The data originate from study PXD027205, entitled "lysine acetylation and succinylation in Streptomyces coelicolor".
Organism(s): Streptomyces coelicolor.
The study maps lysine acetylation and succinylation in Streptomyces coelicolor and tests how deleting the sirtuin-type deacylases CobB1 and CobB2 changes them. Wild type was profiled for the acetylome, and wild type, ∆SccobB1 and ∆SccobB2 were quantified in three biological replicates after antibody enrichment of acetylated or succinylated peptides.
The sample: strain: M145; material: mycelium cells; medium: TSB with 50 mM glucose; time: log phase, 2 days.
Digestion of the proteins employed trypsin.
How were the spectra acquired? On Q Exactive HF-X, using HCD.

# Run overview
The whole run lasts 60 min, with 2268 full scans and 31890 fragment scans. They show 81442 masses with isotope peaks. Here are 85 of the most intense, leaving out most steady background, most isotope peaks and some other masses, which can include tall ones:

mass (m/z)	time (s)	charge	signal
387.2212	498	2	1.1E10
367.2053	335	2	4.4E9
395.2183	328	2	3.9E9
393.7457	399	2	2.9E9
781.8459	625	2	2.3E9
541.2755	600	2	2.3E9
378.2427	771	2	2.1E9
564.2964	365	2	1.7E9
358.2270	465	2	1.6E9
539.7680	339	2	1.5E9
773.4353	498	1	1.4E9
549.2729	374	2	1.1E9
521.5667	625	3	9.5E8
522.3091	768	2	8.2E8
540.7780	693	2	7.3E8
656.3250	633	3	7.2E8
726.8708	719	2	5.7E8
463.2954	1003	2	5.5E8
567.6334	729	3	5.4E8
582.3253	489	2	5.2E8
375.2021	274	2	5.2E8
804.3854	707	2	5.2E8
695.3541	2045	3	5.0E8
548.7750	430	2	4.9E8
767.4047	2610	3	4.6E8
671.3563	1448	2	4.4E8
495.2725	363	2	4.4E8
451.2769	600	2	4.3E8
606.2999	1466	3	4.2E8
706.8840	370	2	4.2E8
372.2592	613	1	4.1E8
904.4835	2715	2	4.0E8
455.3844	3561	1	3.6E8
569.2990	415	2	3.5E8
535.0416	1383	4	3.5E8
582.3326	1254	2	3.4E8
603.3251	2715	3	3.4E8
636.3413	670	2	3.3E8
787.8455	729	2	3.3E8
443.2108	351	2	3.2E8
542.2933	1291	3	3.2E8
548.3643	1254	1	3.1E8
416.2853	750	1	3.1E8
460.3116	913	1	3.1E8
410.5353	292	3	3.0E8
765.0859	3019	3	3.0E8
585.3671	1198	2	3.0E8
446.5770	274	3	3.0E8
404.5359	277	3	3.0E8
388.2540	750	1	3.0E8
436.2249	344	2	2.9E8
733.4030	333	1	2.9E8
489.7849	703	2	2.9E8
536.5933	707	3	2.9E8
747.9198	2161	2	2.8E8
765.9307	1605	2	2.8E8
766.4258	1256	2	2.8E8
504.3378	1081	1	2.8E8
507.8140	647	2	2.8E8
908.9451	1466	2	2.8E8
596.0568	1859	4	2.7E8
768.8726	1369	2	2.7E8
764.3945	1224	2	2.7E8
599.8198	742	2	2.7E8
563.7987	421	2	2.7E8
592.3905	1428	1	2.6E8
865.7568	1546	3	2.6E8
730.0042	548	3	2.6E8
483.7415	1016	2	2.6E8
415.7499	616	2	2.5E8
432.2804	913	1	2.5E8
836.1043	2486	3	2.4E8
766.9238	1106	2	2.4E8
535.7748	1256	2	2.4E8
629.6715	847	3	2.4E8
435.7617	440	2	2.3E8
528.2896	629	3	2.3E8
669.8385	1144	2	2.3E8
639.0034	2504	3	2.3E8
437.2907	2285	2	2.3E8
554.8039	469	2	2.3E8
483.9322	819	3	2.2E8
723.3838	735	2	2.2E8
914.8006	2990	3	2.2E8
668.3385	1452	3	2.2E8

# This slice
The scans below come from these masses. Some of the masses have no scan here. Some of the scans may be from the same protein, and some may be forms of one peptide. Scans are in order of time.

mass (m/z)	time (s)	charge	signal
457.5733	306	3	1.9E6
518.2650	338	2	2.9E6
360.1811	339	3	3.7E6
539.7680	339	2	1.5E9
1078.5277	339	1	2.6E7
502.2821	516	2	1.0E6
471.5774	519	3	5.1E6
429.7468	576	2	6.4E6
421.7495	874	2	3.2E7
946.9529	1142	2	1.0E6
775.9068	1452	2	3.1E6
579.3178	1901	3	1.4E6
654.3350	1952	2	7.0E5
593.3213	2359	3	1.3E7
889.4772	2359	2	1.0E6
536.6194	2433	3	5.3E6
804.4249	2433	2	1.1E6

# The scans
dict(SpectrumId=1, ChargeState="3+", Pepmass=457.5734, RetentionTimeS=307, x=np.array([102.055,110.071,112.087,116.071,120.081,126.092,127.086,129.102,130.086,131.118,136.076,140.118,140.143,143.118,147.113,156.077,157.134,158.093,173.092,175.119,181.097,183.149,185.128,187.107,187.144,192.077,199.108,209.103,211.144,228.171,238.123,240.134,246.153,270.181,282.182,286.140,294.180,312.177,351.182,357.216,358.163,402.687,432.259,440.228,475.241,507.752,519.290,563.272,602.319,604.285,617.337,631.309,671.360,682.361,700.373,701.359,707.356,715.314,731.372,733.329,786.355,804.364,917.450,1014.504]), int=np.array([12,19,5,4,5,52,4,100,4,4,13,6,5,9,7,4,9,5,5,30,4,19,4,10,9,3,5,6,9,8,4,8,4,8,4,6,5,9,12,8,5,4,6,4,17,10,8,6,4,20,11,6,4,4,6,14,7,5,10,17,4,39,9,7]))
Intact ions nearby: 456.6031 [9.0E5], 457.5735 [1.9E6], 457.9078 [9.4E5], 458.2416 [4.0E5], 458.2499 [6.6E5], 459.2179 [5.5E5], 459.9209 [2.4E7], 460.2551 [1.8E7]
Likeliest peptide: VKEPIAEEYHR
How sure: 99%
Explained peaks: immonium E (102.06), immonium H (110.07), immonium R-NH3 (112.09), immonium Y (136.08), y1-NH3 (158.09), y1 (175.12), b2-NH3 (211.14), b2 (228.17), y3(2+) (238.12), internal-PIA (282.18), y2 (312.18), b3 (357.22), y5-H2O(2+) (358.16), y6(2+) (402.69), b8-NH3(2+) (440.23), y3 (475.24), y8(2+) (507.75), y9-H2O(2+) (563.27), y4 (604.29), y5-H2O (715.31), y5 (733.33), y6-H2O (786.36), y6 (804.36), y7 (917.45), y8 (1014.50)

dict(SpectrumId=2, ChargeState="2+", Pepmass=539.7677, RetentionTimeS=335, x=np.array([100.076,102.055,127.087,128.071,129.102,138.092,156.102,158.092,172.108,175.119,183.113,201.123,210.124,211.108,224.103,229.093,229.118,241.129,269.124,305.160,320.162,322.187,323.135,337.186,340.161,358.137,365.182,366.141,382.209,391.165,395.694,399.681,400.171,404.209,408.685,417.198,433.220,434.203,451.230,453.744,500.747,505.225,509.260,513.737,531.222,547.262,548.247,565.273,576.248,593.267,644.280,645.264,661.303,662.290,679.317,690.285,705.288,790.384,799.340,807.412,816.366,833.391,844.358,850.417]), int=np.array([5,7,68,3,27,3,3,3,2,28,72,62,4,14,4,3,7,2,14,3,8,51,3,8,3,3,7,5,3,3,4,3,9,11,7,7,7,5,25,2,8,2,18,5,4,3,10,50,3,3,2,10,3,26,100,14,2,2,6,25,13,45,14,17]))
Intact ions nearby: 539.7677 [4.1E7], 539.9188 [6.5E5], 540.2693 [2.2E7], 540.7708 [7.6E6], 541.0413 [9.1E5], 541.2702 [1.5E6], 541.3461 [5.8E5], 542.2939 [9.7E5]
Likeliest peptide: EVK(+42.01)NNEFR at M+1
How sure: 85%
Explained peaks: a1 (102.06), y1-NH3 (158.09), y1 (175.12), a2 (201.12), b2-H2O (211.11), internal-NN (229.09), b2 (229.12), y2-NH3 (305.16), y2 (322.19), y5(2+) (340.16), internal-NNE (358.14), y3-H2O (433.22), y3-NH3 (434.20), y3 (451.23), y4-H2O (547.26), y4-NH3 (548.25), y4 (565.27), y5-H2O (661.30), y5-NH3 (662.29), y5 (679.32)

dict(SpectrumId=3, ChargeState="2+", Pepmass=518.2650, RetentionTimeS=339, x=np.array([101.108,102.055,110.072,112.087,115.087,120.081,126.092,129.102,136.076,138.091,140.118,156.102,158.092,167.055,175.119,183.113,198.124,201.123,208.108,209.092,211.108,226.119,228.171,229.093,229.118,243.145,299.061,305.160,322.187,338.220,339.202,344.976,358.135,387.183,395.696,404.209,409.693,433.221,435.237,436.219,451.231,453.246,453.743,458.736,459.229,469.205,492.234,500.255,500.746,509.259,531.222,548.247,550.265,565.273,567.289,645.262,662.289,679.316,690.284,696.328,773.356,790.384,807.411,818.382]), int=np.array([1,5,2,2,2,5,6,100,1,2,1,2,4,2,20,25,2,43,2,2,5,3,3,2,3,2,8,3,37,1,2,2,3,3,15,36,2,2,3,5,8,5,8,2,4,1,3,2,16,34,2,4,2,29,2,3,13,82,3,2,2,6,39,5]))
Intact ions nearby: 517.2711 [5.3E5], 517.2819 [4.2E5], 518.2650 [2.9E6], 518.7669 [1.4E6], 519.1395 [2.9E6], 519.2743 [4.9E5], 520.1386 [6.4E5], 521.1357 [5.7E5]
Likeliest peptide: EVKNNEFR
How sure: 99%
Explained peaks: immonium K (101.11), a1 (102.06), immonium R-NH3 (112.09), immonium F (120.08), y1-NH3 (158.09), y1 (175.12), a2 (201.12), b2-H2O (211.11), internal-VK (228.17), internal-NN (229.09), b2 (229.12), internal-KN (243.15), y2-NH3 (305.16), y2 (322.19), b3-H2O (339.20), internal-NNE (358.14), y6-NH3(2+) (395.70), y6(2+) (404.21), y3-H2O (433.22), y3 (451.23), b4-H2O (453.25), y7(2+) (453.74), p-H2O(2+) (509.26), y4-NH3 (548.25), y4 (565.27), b5-H2O (567.29), y5-NH3 (662.29), y5 (679.32), b6-H2O (696.33), y6-NH3 (790.38), y6 (807.41)

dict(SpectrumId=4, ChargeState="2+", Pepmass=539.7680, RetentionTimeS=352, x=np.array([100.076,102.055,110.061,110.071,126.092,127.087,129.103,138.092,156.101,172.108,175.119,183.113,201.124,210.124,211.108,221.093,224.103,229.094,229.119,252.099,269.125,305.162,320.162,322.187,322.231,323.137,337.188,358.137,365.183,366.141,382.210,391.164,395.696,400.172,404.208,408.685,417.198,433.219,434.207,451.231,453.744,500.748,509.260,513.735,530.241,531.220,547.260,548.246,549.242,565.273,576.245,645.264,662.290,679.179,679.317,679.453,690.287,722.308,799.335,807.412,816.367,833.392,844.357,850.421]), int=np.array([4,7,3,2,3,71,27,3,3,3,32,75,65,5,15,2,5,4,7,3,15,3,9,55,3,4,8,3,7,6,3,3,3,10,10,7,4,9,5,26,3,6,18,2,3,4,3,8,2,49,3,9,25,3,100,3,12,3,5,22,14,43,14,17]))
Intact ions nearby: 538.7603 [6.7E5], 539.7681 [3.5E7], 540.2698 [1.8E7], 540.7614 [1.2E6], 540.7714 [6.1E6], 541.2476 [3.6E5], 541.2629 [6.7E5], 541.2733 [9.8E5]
Likeliest peptide: EVK(+42.01)NNEFR at M+1
How sure: 90%
Explained peaks: a1 (102.06), immonium K(ac)-NH3 (126.09), y1 (175.12), a2 (201.12), b2-H2O (211.11), internal-NN (229.09), b2 (229.12), y2-NH3 (305.16), y2 (322.19), internal-NNE (358.14), internal-NEF (391.16), y3-H2O (433.22), y3-NH3 (434.21), y3 (451.23), y4-H2O (547.26), y4-NH3 (548.25), y4 (565.27), y5-NH3 (662.29), y5 (679.32)

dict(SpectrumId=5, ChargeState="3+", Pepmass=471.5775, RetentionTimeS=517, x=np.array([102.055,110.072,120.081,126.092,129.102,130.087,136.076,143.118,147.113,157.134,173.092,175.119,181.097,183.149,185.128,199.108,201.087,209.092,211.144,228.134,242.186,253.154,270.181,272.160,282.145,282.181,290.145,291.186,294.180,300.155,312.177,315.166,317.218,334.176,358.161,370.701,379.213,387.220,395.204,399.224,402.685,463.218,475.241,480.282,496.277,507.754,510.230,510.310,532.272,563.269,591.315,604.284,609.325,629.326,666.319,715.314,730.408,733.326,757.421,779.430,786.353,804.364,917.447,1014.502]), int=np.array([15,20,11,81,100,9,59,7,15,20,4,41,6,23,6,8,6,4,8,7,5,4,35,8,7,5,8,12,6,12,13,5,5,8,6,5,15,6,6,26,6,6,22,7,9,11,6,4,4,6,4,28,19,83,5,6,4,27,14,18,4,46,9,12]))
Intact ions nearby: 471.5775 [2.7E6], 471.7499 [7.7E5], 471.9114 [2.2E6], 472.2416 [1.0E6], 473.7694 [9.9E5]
Compared with scan 1, this peptide measures about 42.01 Da heavier. Shared peaks include scan 1's y3, y4, y5, y6, y6(2+), y7, y8 and y8(2+). Moved by the same mass: scan 1's b2 to 270.18, b3 to 399.22.
Likeliest peptide: VK(+42.01)EPIAEEYHR
How sure: 98%
Explained peaks: immonium E (102.06), immonium H (110.07), immonium K(ac)-NH3 (126.09), immonium Y (136.08), immonium K(ac) (143.12), y1 (175.12), a2 (242.19), b2-NH3 (253.15), b2 (270.18), internal-PIA (282.18), y2 (312.18), y5-H2O(2+) (358.16), b3 (399.22), y6(2+) (402.69), y3 (475.24), b4 (496.28), y8(2+) (507.75), y9-H2O(2+) (563.27), y4 (604.28), y5-H2O (715.31), y5 (733.33), y6-H2O (786.35), y6 (804.36), y7 (917.45), y8 (1014.50)

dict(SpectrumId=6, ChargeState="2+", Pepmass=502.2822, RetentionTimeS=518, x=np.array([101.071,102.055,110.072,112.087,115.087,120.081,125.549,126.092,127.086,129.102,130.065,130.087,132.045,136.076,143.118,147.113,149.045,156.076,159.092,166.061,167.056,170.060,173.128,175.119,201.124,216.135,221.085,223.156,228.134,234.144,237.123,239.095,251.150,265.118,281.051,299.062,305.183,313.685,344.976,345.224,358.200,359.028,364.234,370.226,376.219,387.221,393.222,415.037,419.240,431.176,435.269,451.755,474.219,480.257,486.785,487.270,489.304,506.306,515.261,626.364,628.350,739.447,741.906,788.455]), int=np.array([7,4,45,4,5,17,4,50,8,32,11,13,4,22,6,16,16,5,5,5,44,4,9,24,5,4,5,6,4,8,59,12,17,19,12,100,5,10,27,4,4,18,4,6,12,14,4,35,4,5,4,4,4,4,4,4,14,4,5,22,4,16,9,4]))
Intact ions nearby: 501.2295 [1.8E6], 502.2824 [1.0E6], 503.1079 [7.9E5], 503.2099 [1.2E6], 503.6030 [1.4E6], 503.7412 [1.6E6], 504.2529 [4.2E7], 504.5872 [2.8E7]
Likeliest peptide: TYLHLAASK
How sure: 99%
Explained peaks: immonium H (110.07), y1-H2O (129.10), y1-NH3 (130.09), immonium Y (136.08), y1 (147.11), y2-H2O (216.14), y2 (234.14), a2 (237.12), b2 (265.12), y3 (305.18), y6(2+) (313.69), internal-LHL (364.23), y7(2+) (370.23), y4 (376.22), internal-HLAA (393.22), internal-LHLA (435.27), y8(2+) (451.76), a4 (487.27), y5 (489.30), b4 (515.26), y6 (626.36), b5 (628.35), y7 (739.45)

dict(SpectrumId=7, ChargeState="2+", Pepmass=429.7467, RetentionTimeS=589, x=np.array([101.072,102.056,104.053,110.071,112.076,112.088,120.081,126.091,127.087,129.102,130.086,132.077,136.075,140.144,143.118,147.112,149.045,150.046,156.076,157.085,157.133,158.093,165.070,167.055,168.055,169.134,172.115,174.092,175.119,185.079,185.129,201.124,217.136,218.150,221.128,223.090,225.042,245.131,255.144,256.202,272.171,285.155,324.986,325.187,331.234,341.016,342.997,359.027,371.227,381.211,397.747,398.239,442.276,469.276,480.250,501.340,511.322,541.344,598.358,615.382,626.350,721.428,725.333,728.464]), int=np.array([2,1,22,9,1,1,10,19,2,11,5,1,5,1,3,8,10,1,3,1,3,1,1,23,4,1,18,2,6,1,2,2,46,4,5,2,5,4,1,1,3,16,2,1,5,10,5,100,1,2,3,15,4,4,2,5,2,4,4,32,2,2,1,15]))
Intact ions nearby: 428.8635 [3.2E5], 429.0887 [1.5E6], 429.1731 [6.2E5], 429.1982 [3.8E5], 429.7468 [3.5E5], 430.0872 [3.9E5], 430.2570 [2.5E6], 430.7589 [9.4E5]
Likeliest peptide: M(+15.99)K(+42.01)VGIPR
How sure: 65%
Explained peaks: immonium M (104.05), immonium R-NH3 (112.09), immonium K(ac)-NH3 (126.09), immonium K(ac) (143.12), y1-NH3 (158.09), y1 (175.12), y2-NH3 (255.14), y2 (272.17), b5-H2O(2+) (285.16), p-CH4SO(2+) (397.75), y4 (442.28), y5 (541.34)

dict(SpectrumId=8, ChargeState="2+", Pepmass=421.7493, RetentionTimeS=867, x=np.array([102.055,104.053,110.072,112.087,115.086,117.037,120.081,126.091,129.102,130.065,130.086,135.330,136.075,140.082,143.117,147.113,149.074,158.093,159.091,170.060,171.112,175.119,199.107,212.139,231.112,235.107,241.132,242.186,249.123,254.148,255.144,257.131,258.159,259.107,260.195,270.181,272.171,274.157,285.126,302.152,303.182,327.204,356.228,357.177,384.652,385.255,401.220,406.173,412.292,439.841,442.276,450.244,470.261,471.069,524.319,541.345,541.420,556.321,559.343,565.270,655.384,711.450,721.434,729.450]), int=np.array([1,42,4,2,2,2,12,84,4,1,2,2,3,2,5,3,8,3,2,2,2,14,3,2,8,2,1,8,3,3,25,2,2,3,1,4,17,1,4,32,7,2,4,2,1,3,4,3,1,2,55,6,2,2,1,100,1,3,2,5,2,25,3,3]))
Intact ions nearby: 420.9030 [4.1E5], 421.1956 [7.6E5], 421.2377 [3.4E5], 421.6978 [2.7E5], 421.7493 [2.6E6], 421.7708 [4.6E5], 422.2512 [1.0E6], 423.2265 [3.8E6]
Likeliest peptide: MK(+42.01)VGIPR
How sure: 95%
Explained peaks: immonium M (104.05), immonium R-NH3 (112.09), immonium K(ac)-NH3 (126.09), immonium K(ac) (143.12), y1-NH3 (158.09), internal-GI (171.11), y1 (175.12), internal-K(+42.01)V-CO (242.19), y2-NH3 (255.14), internal-K(+42.01)V (270.18), y2 (272.17), a2 (274.16), b2-NH3 (285.13), b2 (302.15), internal-K(+42.01)VG (327.20), y6(2+) (356.23), y3 (385.26), b3 (401.22), y4 (442.28), y5-NH3 (524.32), y5 (541.35), y6 (711.45)

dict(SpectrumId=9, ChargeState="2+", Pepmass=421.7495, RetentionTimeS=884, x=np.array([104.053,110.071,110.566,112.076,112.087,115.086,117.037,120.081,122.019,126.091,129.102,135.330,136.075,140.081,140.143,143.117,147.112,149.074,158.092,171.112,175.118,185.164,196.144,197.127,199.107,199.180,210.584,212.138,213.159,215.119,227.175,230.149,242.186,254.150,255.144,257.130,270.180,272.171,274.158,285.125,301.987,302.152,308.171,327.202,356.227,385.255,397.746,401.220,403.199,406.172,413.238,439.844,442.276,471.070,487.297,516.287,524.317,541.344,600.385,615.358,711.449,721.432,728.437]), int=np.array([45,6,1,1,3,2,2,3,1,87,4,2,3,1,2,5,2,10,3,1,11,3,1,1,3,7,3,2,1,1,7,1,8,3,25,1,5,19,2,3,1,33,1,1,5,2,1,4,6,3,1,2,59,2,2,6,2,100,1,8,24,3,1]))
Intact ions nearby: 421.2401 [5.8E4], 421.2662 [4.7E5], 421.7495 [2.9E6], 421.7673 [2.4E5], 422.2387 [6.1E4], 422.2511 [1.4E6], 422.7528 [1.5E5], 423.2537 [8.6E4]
The same precursor as scan 8 and at about the same time. Recurring here: that scan's b3, y1, y2, y3, y4, y5, y6 and y6(2+).
Likeliest peptide: MK(+42.01)VGIPR
How sure: 95%
Explained peaks: immonium M (104.05), immonium R-NH3 (112.09), immonium K(ac)-NH3 (126.09), immonium K(ac) (143.12), y1-NH3 (158.09), internal-GI (171.11), y1 (175.12), internal-K(+42.01)V-CO (242.19), y2-NH3 (255.14), internal-K(+42.01)V (270.18), y2 (272.17), a2 (274.16), b2-NH3 (285.13), b2 (302.15), internal-K(+42.01)VG (327.20), y6(2+) (356.23), y3 (385.26), b3 (401.22), p-NH3(2+) (413.24), y4 (442.28), y5-NH3 (524.32), y5 (541.34), y6 (711.45)

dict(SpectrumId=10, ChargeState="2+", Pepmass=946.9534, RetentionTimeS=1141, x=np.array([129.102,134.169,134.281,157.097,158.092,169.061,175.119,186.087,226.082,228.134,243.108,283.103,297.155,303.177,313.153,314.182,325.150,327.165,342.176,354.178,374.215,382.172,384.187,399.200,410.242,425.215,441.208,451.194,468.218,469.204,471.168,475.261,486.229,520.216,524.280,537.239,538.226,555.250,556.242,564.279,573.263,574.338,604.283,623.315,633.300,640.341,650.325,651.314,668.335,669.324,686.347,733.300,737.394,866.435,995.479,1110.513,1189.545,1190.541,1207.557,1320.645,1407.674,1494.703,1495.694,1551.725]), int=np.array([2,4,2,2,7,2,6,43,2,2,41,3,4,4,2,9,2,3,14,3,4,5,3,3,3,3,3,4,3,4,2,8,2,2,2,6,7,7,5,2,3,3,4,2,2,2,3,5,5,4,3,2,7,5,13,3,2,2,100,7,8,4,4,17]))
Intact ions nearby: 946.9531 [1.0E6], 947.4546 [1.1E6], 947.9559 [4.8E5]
Likeliest peptide: NAGVGSSIPDEEYVTAGAR
How sure: 99%
Explained peaks: internal-GV-CO (129.10), internal-GV (157.10), a2 (158.09), b2-NH3 (169.06), y1 (175.12), b2 (186.09), b3-NH3 (226.08), internal-AGV (228.13), b3 (243.11), y3 (303.18), a4 (314.18), b4-NH3 (325.15), b4 (342.18), y4 (374.22), b5-NH3 (382.17), b5 (399.20), b6-H2O (468.22), b6-NH3 (469.20), y5 (475.26), b6 (486.23), b7-H2O (555.25), b7 (573.26), y11(2+) (604.28), b8-H2O (668.34), b8-NH3 (669.32), b8 (686.35), internal-PDEEYV (733.30), y7 (737.39), y8 (866.44), y9 (995.48), y10 (1110.51), y11-H2O (1189.55), y11-NH3 (1190.54), y11 (1207.56), y12 (1320.65), y13 (1407.67), y14 (1494.70), y14 M+1 (1495.69), y15 (1551.73)

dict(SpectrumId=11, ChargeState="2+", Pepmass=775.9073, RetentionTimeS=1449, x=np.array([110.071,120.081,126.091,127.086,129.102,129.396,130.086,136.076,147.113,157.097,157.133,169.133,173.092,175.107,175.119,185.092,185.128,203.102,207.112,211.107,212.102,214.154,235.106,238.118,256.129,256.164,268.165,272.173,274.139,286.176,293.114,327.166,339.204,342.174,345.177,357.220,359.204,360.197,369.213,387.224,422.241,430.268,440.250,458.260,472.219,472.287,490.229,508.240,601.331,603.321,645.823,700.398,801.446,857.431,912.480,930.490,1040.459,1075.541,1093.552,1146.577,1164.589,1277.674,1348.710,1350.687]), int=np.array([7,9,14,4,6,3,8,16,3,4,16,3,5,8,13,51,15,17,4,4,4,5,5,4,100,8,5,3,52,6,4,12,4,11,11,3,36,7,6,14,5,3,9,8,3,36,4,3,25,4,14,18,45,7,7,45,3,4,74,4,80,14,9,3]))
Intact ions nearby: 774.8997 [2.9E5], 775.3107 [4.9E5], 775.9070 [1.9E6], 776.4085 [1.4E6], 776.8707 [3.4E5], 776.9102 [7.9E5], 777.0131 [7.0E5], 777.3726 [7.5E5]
Likeliest peptide: TTAIAYETVELPSR
How sure: 99%
Explained peaks: immonium Y (136.08), internal-AI-CO (157.13), internal-TA (173.09), a2 (175.11), y1 (175.12), b2-H2O (185.09), internal-AI (185.13), b2 (203.10), internal-AY-CO (207.11), internal-AY (235.11), b3-H2O (256.13), internal-AIA (256.16), internal-TAI-H2O (268.17), b3 (274.14), internal-TAI (286.18), internal-YE (293.11), y3-NH3 (342.17), y3 (359.20), b4-H2O (369.21), b4 (387.22), a5 (430.27), b5-H2O (440.25), b5 (458.26), y4 (472.29), y5 (601.33), y6 (700.40), y7 (801.45), y8-H2O (912.48), y8 (930.49), y9-H2O (1075.54), y9 (1093.55), y10-H2O (1146.58), y10 (1164.59), y11 (1277.67), y12 (1348.71)

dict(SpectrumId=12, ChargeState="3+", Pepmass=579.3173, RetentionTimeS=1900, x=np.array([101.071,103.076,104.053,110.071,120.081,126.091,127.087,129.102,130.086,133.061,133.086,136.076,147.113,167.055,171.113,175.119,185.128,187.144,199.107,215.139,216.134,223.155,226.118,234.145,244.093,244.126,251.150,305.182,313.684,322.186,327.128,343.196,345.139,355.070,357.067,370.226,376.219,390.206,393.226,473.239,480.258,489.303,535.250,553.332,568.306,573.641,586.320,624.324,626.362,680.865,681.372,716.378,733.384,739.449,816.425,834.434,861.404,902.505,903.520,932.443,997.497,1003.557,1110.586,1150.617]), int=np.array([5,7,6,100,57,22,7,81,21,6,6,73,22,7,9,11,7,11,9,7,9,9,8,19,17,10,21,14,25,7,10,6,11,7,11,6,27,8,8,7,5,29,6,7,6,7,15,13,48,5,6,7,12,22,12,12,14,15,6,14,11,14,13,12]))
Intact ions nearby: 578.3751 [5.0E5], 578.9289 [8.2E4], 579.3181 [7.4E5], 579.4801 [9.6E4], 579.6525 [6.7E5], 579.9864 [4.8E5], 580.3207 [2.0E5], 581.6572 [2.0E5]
Compared with scan 6, this peptide measures about 732.38 Da heavier. Recurring here: scan 6's y2, y3, y4, y5, y6, y6(2+), y7 and y7(2+). Shifted by that mass: that scan's b2 to 997.50 (b8 here).
Likeliest peptide: KDQTLFTYLHLAASK
How sure: 99%
Explained peaks: immonium Q (101.07), immonium H (110.07), immonium F (120.08), y1-H2O (129.10), y1-NH3 (130.09), immonium Y (136.08), y1 (147.11), internal-LA (185.13), internal-TL-CO (187.14), internal-TL (215.14), a2 (216.13), internal-LH-CO (223.16), b2-H2O (226.12), y2 (234.15), internal-DQ (244.09), b2 (244.13), internal-LH (251.15), y3 (305.18), y6(2+) (313.68), internal-HLA (322.19), internal-DQT-H2O (327.13), internal-QTL (343.20), internal-DQT (345.14), y7(2+) (370.23), y4 (376.22), internal-HLAA (393.23), b4 (473.24), y5 (489.30), b5-H2O (568.31), p-NH3(3+) (573.64), b5 (586.32), b10(2+) (624.32), y6 (626.36), b11(2+) (680.87), b11(2+) M+1 (681.37), b12(2+) (716.38), b6 (733.38), y7 (739.45), b7-H2O (816.43), b7 (834.43), y8 (902.51), b8 (997.50), y9 (1003.56), b9 (1110.59), y10 (1150.62)

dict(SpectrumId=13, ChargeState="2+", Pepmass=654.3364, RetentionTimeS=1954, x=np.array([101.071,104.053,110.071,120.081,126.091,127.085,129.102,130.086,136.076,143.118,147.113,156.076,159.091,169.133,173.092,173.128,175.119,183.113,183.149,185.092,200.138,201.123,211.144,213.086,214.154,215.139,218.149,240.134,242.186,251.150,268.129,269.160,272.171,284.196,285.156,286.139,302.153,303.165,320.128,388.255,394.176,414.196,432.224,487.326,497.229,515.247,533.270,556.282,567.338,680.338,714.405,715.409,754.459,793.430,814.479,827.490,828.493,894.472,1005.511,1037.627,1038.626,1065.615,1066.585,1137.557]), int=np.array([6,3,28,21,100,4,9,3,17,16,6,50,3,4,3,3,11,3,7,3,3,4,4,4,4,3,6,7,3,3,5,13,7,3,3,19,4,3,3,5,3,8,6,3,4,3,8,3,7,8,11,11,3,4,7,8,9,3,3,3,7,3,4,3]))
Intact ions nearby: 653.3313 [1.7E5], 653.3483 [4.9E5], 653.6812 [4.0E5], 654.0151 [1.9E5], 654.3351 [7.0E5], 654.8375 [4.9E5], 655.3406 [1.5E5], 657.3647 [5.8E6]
Likeliest peptide: K(+42.01)DQTLFTYLH
How sure: 99%
Explained peaks: immonium Q (101.07), immonium H (110.07), immonium F (120.08), immonium K(ac)-NH3 (126.09), immonium Y (136.08), a1 (143.12), y1 (156.08), internal-TL (215.14), y2-H2O (251.15), b2-H2O (268.13), y2 (269.16), b2 (286.14), b3 (414.20), y3 (432.22), b4-H2O (497.23), b4 (515.25), y4 (533.27), y5 (680.34), y6 (793.43), y7 (894.47), y8-NH3 (1005.51), y9 (1137.56)

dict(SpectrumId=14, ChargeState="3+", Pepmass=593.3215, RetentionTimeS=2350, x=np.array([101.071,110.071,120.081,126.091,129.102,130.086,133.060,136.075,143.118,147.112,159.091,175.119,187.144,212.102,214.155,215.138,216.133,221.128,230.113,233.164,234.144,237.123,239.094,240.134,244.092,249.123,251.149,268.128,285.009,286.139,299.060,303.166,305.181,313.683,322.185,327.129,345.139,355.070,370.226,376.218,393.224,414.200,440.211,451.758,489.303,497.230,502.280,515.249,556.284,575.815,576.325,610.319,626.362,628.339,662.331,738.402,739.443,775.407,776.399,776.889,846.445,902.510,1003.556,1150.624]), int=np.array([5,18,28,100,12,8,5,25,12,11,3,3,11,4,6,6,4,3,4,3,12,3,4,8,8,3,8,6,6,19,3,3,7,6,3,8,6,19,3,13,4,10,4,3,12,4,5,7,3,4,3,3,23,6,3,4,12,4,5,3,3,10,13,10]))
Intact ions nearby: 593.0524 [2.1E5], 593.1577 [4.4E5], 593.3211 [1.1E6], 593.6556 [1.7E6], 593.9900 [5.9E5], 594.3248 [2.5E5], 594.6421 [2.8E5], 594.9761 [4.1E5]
Relative to scan 12, the neutral mass is about 42.01 Da heavier. The peaks in common include that scan's y5, y6, y6(2+), y7, y7(2+), y8, y9 and y10. Shifted by that mass: that scan's b2 to 286.14, b4 to 515.25.
Likeliest peptide: K(+42.01)DQTLFTYLHLAASK
How sure: 99%
Explained peaks: immonium Q (101.07), immonium H (110.07), immonium F (120.08), immonium K(ac)-NH3 (126.09), y1-H2O (129.10), y1-NH3 (130.09), immonium Y (136.08), a1 (143.12), y1 (147.11), internal-TL-CO (187.14), internal-QT-H2O (212.10), internal-TL (215.14), y2-H2O (216.13), internal-QT (230.11), y2 (234.14), internal-DQ (244.09), b4-H2O(2+) (249.12), internal-LH (251.15), b2-H2O (268.13), b2 (286.14), y3 (305.18), y6(2+) (313.68), internal-HLA (322.19), internal-DQT-H2O (327.13), internal-DQT (345.14), y7(2+) (370.23), y4 (376.22), internal-HLAA (393.22), b3 (414.20), y8(2+) (451.76), y5 (489.30), b4-H2O (497.23), y9(2+) (502.28), b4 (515.25), y10(2+) (575.82), b5-H2O (610.32), y6 (626.36), y13-NH3(2+) (738.40), y7 (739.44), y8 (902.51), y9 (1003.56), y10 (1150.62)

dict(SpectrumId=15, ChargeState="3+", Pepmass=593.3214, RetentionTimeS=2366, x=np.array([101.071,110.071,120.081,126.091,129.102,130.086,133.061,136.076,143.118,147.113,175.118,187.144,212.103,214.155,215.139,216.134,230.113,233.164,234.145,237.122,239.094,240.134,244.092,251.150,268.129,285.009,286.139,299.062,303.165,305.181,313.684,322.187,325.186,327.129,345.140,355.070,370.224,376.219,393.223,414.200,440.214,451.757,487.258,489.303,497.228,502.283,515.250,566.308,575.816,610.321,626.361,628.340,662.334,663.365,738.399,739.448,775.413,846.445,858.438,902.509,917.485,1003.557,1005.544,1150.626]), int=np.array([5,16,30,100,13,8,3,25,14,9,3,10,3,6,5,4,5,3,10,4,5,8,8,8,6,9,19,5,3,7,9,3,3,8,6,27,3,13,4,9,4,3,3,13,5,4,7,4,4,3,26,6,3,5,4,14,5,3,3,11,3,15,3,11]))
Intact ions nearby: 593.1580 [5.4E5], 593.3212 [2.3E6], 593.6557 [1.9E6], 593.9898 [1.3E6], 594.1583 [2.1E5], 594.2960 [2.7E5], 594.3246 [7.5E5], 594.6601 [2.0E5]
Same precursor as scan 14 and at about the same time. The peaks in common include that scan's y7, y7(2+), y8, y8(2+), y9, y9(2+), y10 and y10(2+).
Likeliest peptide: K(+42.01)DQTLFTYLHLAASK
How sure: 99%
Explained peaks: immonium Q (101.07), immonium H (110.07), immonium F (120.08), immonium K(ac)-NH3 (126.09), y1-H2O (129.10), y1-NH3 (130.09), immonium Y (136.08), a1 (143.12), y1 (147.11), internal-TL-CO (187.14), internal-QT-H2O (212.10), internal-TL (215.14), y2-H2O (216.13), internal-QT (230.11), y2 (234.15), internal-DQ (244.09), internal-LH (251.15), b2-H2O (268.13), b2 (286.14), y3 (305.18), y6(2+) (313.68), internal-HLA (322.19), internal-DQT-H2O (327.13), internal-DQT (345.14), y7(2+) (370.22), y4 (376.22), internal-HLAA (393.22), b3 (414.20), y8(2+) (451.76), y5 (489.30), y9(2+) (502.28), b4 (515.25), y10(2+) (575.82), b5-H2O (610.32), y6 (626.36), y13-NH3(2+) (738.40), y7 (739.45), b7-H2O (858.44), y8 (902.51), y9 (1003.56), y10 (1150.63)

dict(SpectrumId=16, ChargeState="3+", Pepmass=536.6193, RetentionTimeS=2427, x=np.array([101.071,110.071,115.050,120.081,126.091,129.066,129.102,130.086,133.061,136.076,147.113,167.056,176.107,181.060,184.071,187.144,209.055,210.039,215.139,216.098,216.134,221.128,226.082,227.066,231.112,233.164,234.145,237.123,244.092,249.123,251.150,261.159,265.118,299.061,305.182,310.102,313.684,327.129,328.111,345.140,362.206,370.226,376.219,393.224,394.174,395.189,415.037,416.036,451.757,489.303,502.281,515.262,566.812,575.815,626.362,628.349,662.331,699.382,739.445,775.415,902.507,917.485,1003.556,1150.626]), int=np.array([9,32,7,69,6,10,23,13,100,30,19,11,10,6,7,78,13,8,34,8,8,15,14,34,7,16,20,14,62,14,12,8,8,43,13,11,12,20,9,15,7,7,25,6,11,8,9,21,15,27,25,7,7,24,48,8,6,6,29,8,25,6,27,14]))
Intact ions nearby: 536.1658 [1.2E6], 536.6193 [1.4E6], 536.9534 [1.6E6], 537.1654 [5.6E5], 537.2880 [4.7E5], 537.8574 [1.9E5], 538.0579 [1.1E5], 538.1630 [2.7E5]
Compared with scan 12, this peptide measures about 128.09 Da lighter. Shared peaks include scan 12's y5, y6, y6(2+), y7, y7(2+), y8, y9 and y10. Shifted by that mass: that scan's b4 to 345.14 (b3 here).
Likeliest peptide: DQTLFTYLHLAASK
How sure: 99%
Explained peaks: immonium Q (101.07), immonium H (110.07), immonium F (120.08), y1-H2O (129.10), y1-NH3 (130.09), immonium Y (136.08), y1 (147.11), internal-TL-CO (187.14), internal-TL (215.14), a2 (216.10), y2-H2O (216.13), internal-FT-CO (221.13), b2-H2O (226.08), b2-NH3 (227.07), internal-FT-H2O (231.11), internal-LF-CO (233.16), y2 (234.15), internal-TY-CO (237.12), b2 (244.09), internal-FT (249.12), internal-LH (251.15), internal-LF (261.16), internal-TY (265.12), y3 (305.18), y6(2+) (313.68), b3-H2O (327.13), b3-NH3 (328.11), b3 (345.14), internal-TLF (362.21), y7(2+) (370.23), y4 (376.22), internal-HLAA (393.22), y8(2+) (451.76), y5 (489.30), y9(2+) (502.28), internal-TYLH (515.26), y10-H2O(2+) (566.81), y10(2+) (575.82), y6 (626.36), y7 (739.45), y8 (902.51), y9 (1003.56), y10 (1150.63)

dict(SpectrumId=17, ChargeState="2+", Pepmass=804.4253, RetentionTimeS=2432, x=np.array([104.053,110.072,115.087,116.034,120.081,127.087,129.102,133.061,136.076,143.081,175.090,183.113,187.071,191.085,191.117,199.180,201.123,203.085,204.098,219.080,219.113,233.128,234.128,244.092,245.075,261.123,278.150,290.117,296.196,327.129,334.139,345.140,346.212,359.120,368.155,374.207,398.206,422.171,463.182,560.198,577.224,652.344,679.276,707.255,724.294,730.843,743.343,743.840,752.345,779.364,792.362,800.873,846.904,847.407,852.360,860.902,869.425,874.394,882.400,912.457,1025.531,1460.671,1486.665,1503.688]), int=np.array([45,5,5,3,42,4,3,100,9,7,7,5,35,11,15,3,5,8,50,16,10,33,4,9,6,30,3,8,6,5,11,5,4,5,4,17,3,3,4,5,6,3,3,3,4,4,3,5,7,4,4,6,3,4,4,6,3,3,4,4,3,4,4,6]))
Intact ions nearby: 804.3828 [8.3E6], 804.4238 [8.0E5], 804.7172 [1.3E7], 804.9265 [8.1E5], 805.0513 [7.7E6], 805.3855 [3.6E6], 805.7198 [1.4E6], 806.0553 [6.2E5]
Likeliest peptide: DQTLFTYLHLAASK
How sure: 60%
Explained peaks: immonium H (110.07), immonium F (120.08), y1-H2O (129.10), immonium Y (136.08), b2 (244.09), b3-H2O (327.13), b3 (345.14), b11(2+) (652.34)

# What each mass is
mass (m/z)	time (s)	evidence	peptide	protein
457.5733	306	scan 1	VKEPIAEEYHR	Alanine dehydrogenase (Q9S227)
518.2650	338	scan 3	EVKNNEFR	Alanine dehydrogenase (Q9S227)
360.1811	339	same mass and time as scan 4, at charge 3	EVK(+42.01)NNEFR at M+1	Alanine dehydrogenase (Q9S227)
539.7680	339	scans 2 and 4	EVK(+42.01)NNEFR at M+1	Alanine dehydrogenase (Q9S227)
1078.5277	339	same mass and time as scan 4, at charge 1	EVK(+42.01)NNEFR at M+1	Alanine dehydrogenase (Q9S227)
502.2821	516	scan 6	TYLHLAASK	Alanine dehydrogenase (Q9S227)
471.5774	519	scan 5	VK(+42.01)EPIAEEYHR	Alanine dehydrogenase (Q9S227)
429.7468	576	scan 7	M(+15.99)K(+42.01)VGIPR (uncertain)	Alanine dehydrogenase (Q9S227), if the peptide is right
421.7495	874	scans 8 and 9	MK(+42.01)VGIPR	Alanine dehydrogenase (Q9S227)
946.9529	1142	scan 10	NAGVGSSIPDEEYVTAGAR	Alanine dehydrogenase (Q9S227)
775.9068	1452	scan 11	TTAIAYETVELPSR	Alanine dehydrogenase (Q9S227)
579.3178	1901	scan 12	KDQTLFTYLHLAASK	Alanine dehydrogenase (Q9S227)
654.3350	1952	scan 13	K(+42.01)DQTLFTYLH	Alanine dehydrogenase (Q9S227)
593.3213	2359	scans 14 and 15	K(+42.01)DQTLFTYLHLAASK	Alanine dehydrogenase (Q9S227)
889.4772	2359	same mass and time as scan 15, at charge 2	K(+42.01)DQTLFTYLHLAASK	Alanine dehydrogenase (Q9S227)
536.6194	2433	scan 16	DQTLFTYLHLAASK	Alanine dehydrogenase (Q9S227)
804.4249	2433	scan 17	DQTLFTYLHLAASK (uncertain)	Alanine dehydrogenase (Q9S227), if the peptide is right

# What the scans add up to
- Scans 1, 2, 3, 4, 5, 6, 8, 9, 10, 11, 12, 13, 14, 15 and 16: 9 peptides of Alanine dehydrogenase (SCO1773, Q9S227). These scans cover residues 1-15, 38-56, 74-84, 87-101 and 112-125 of its 371 residues. Scans 7 and 17 may belong here too.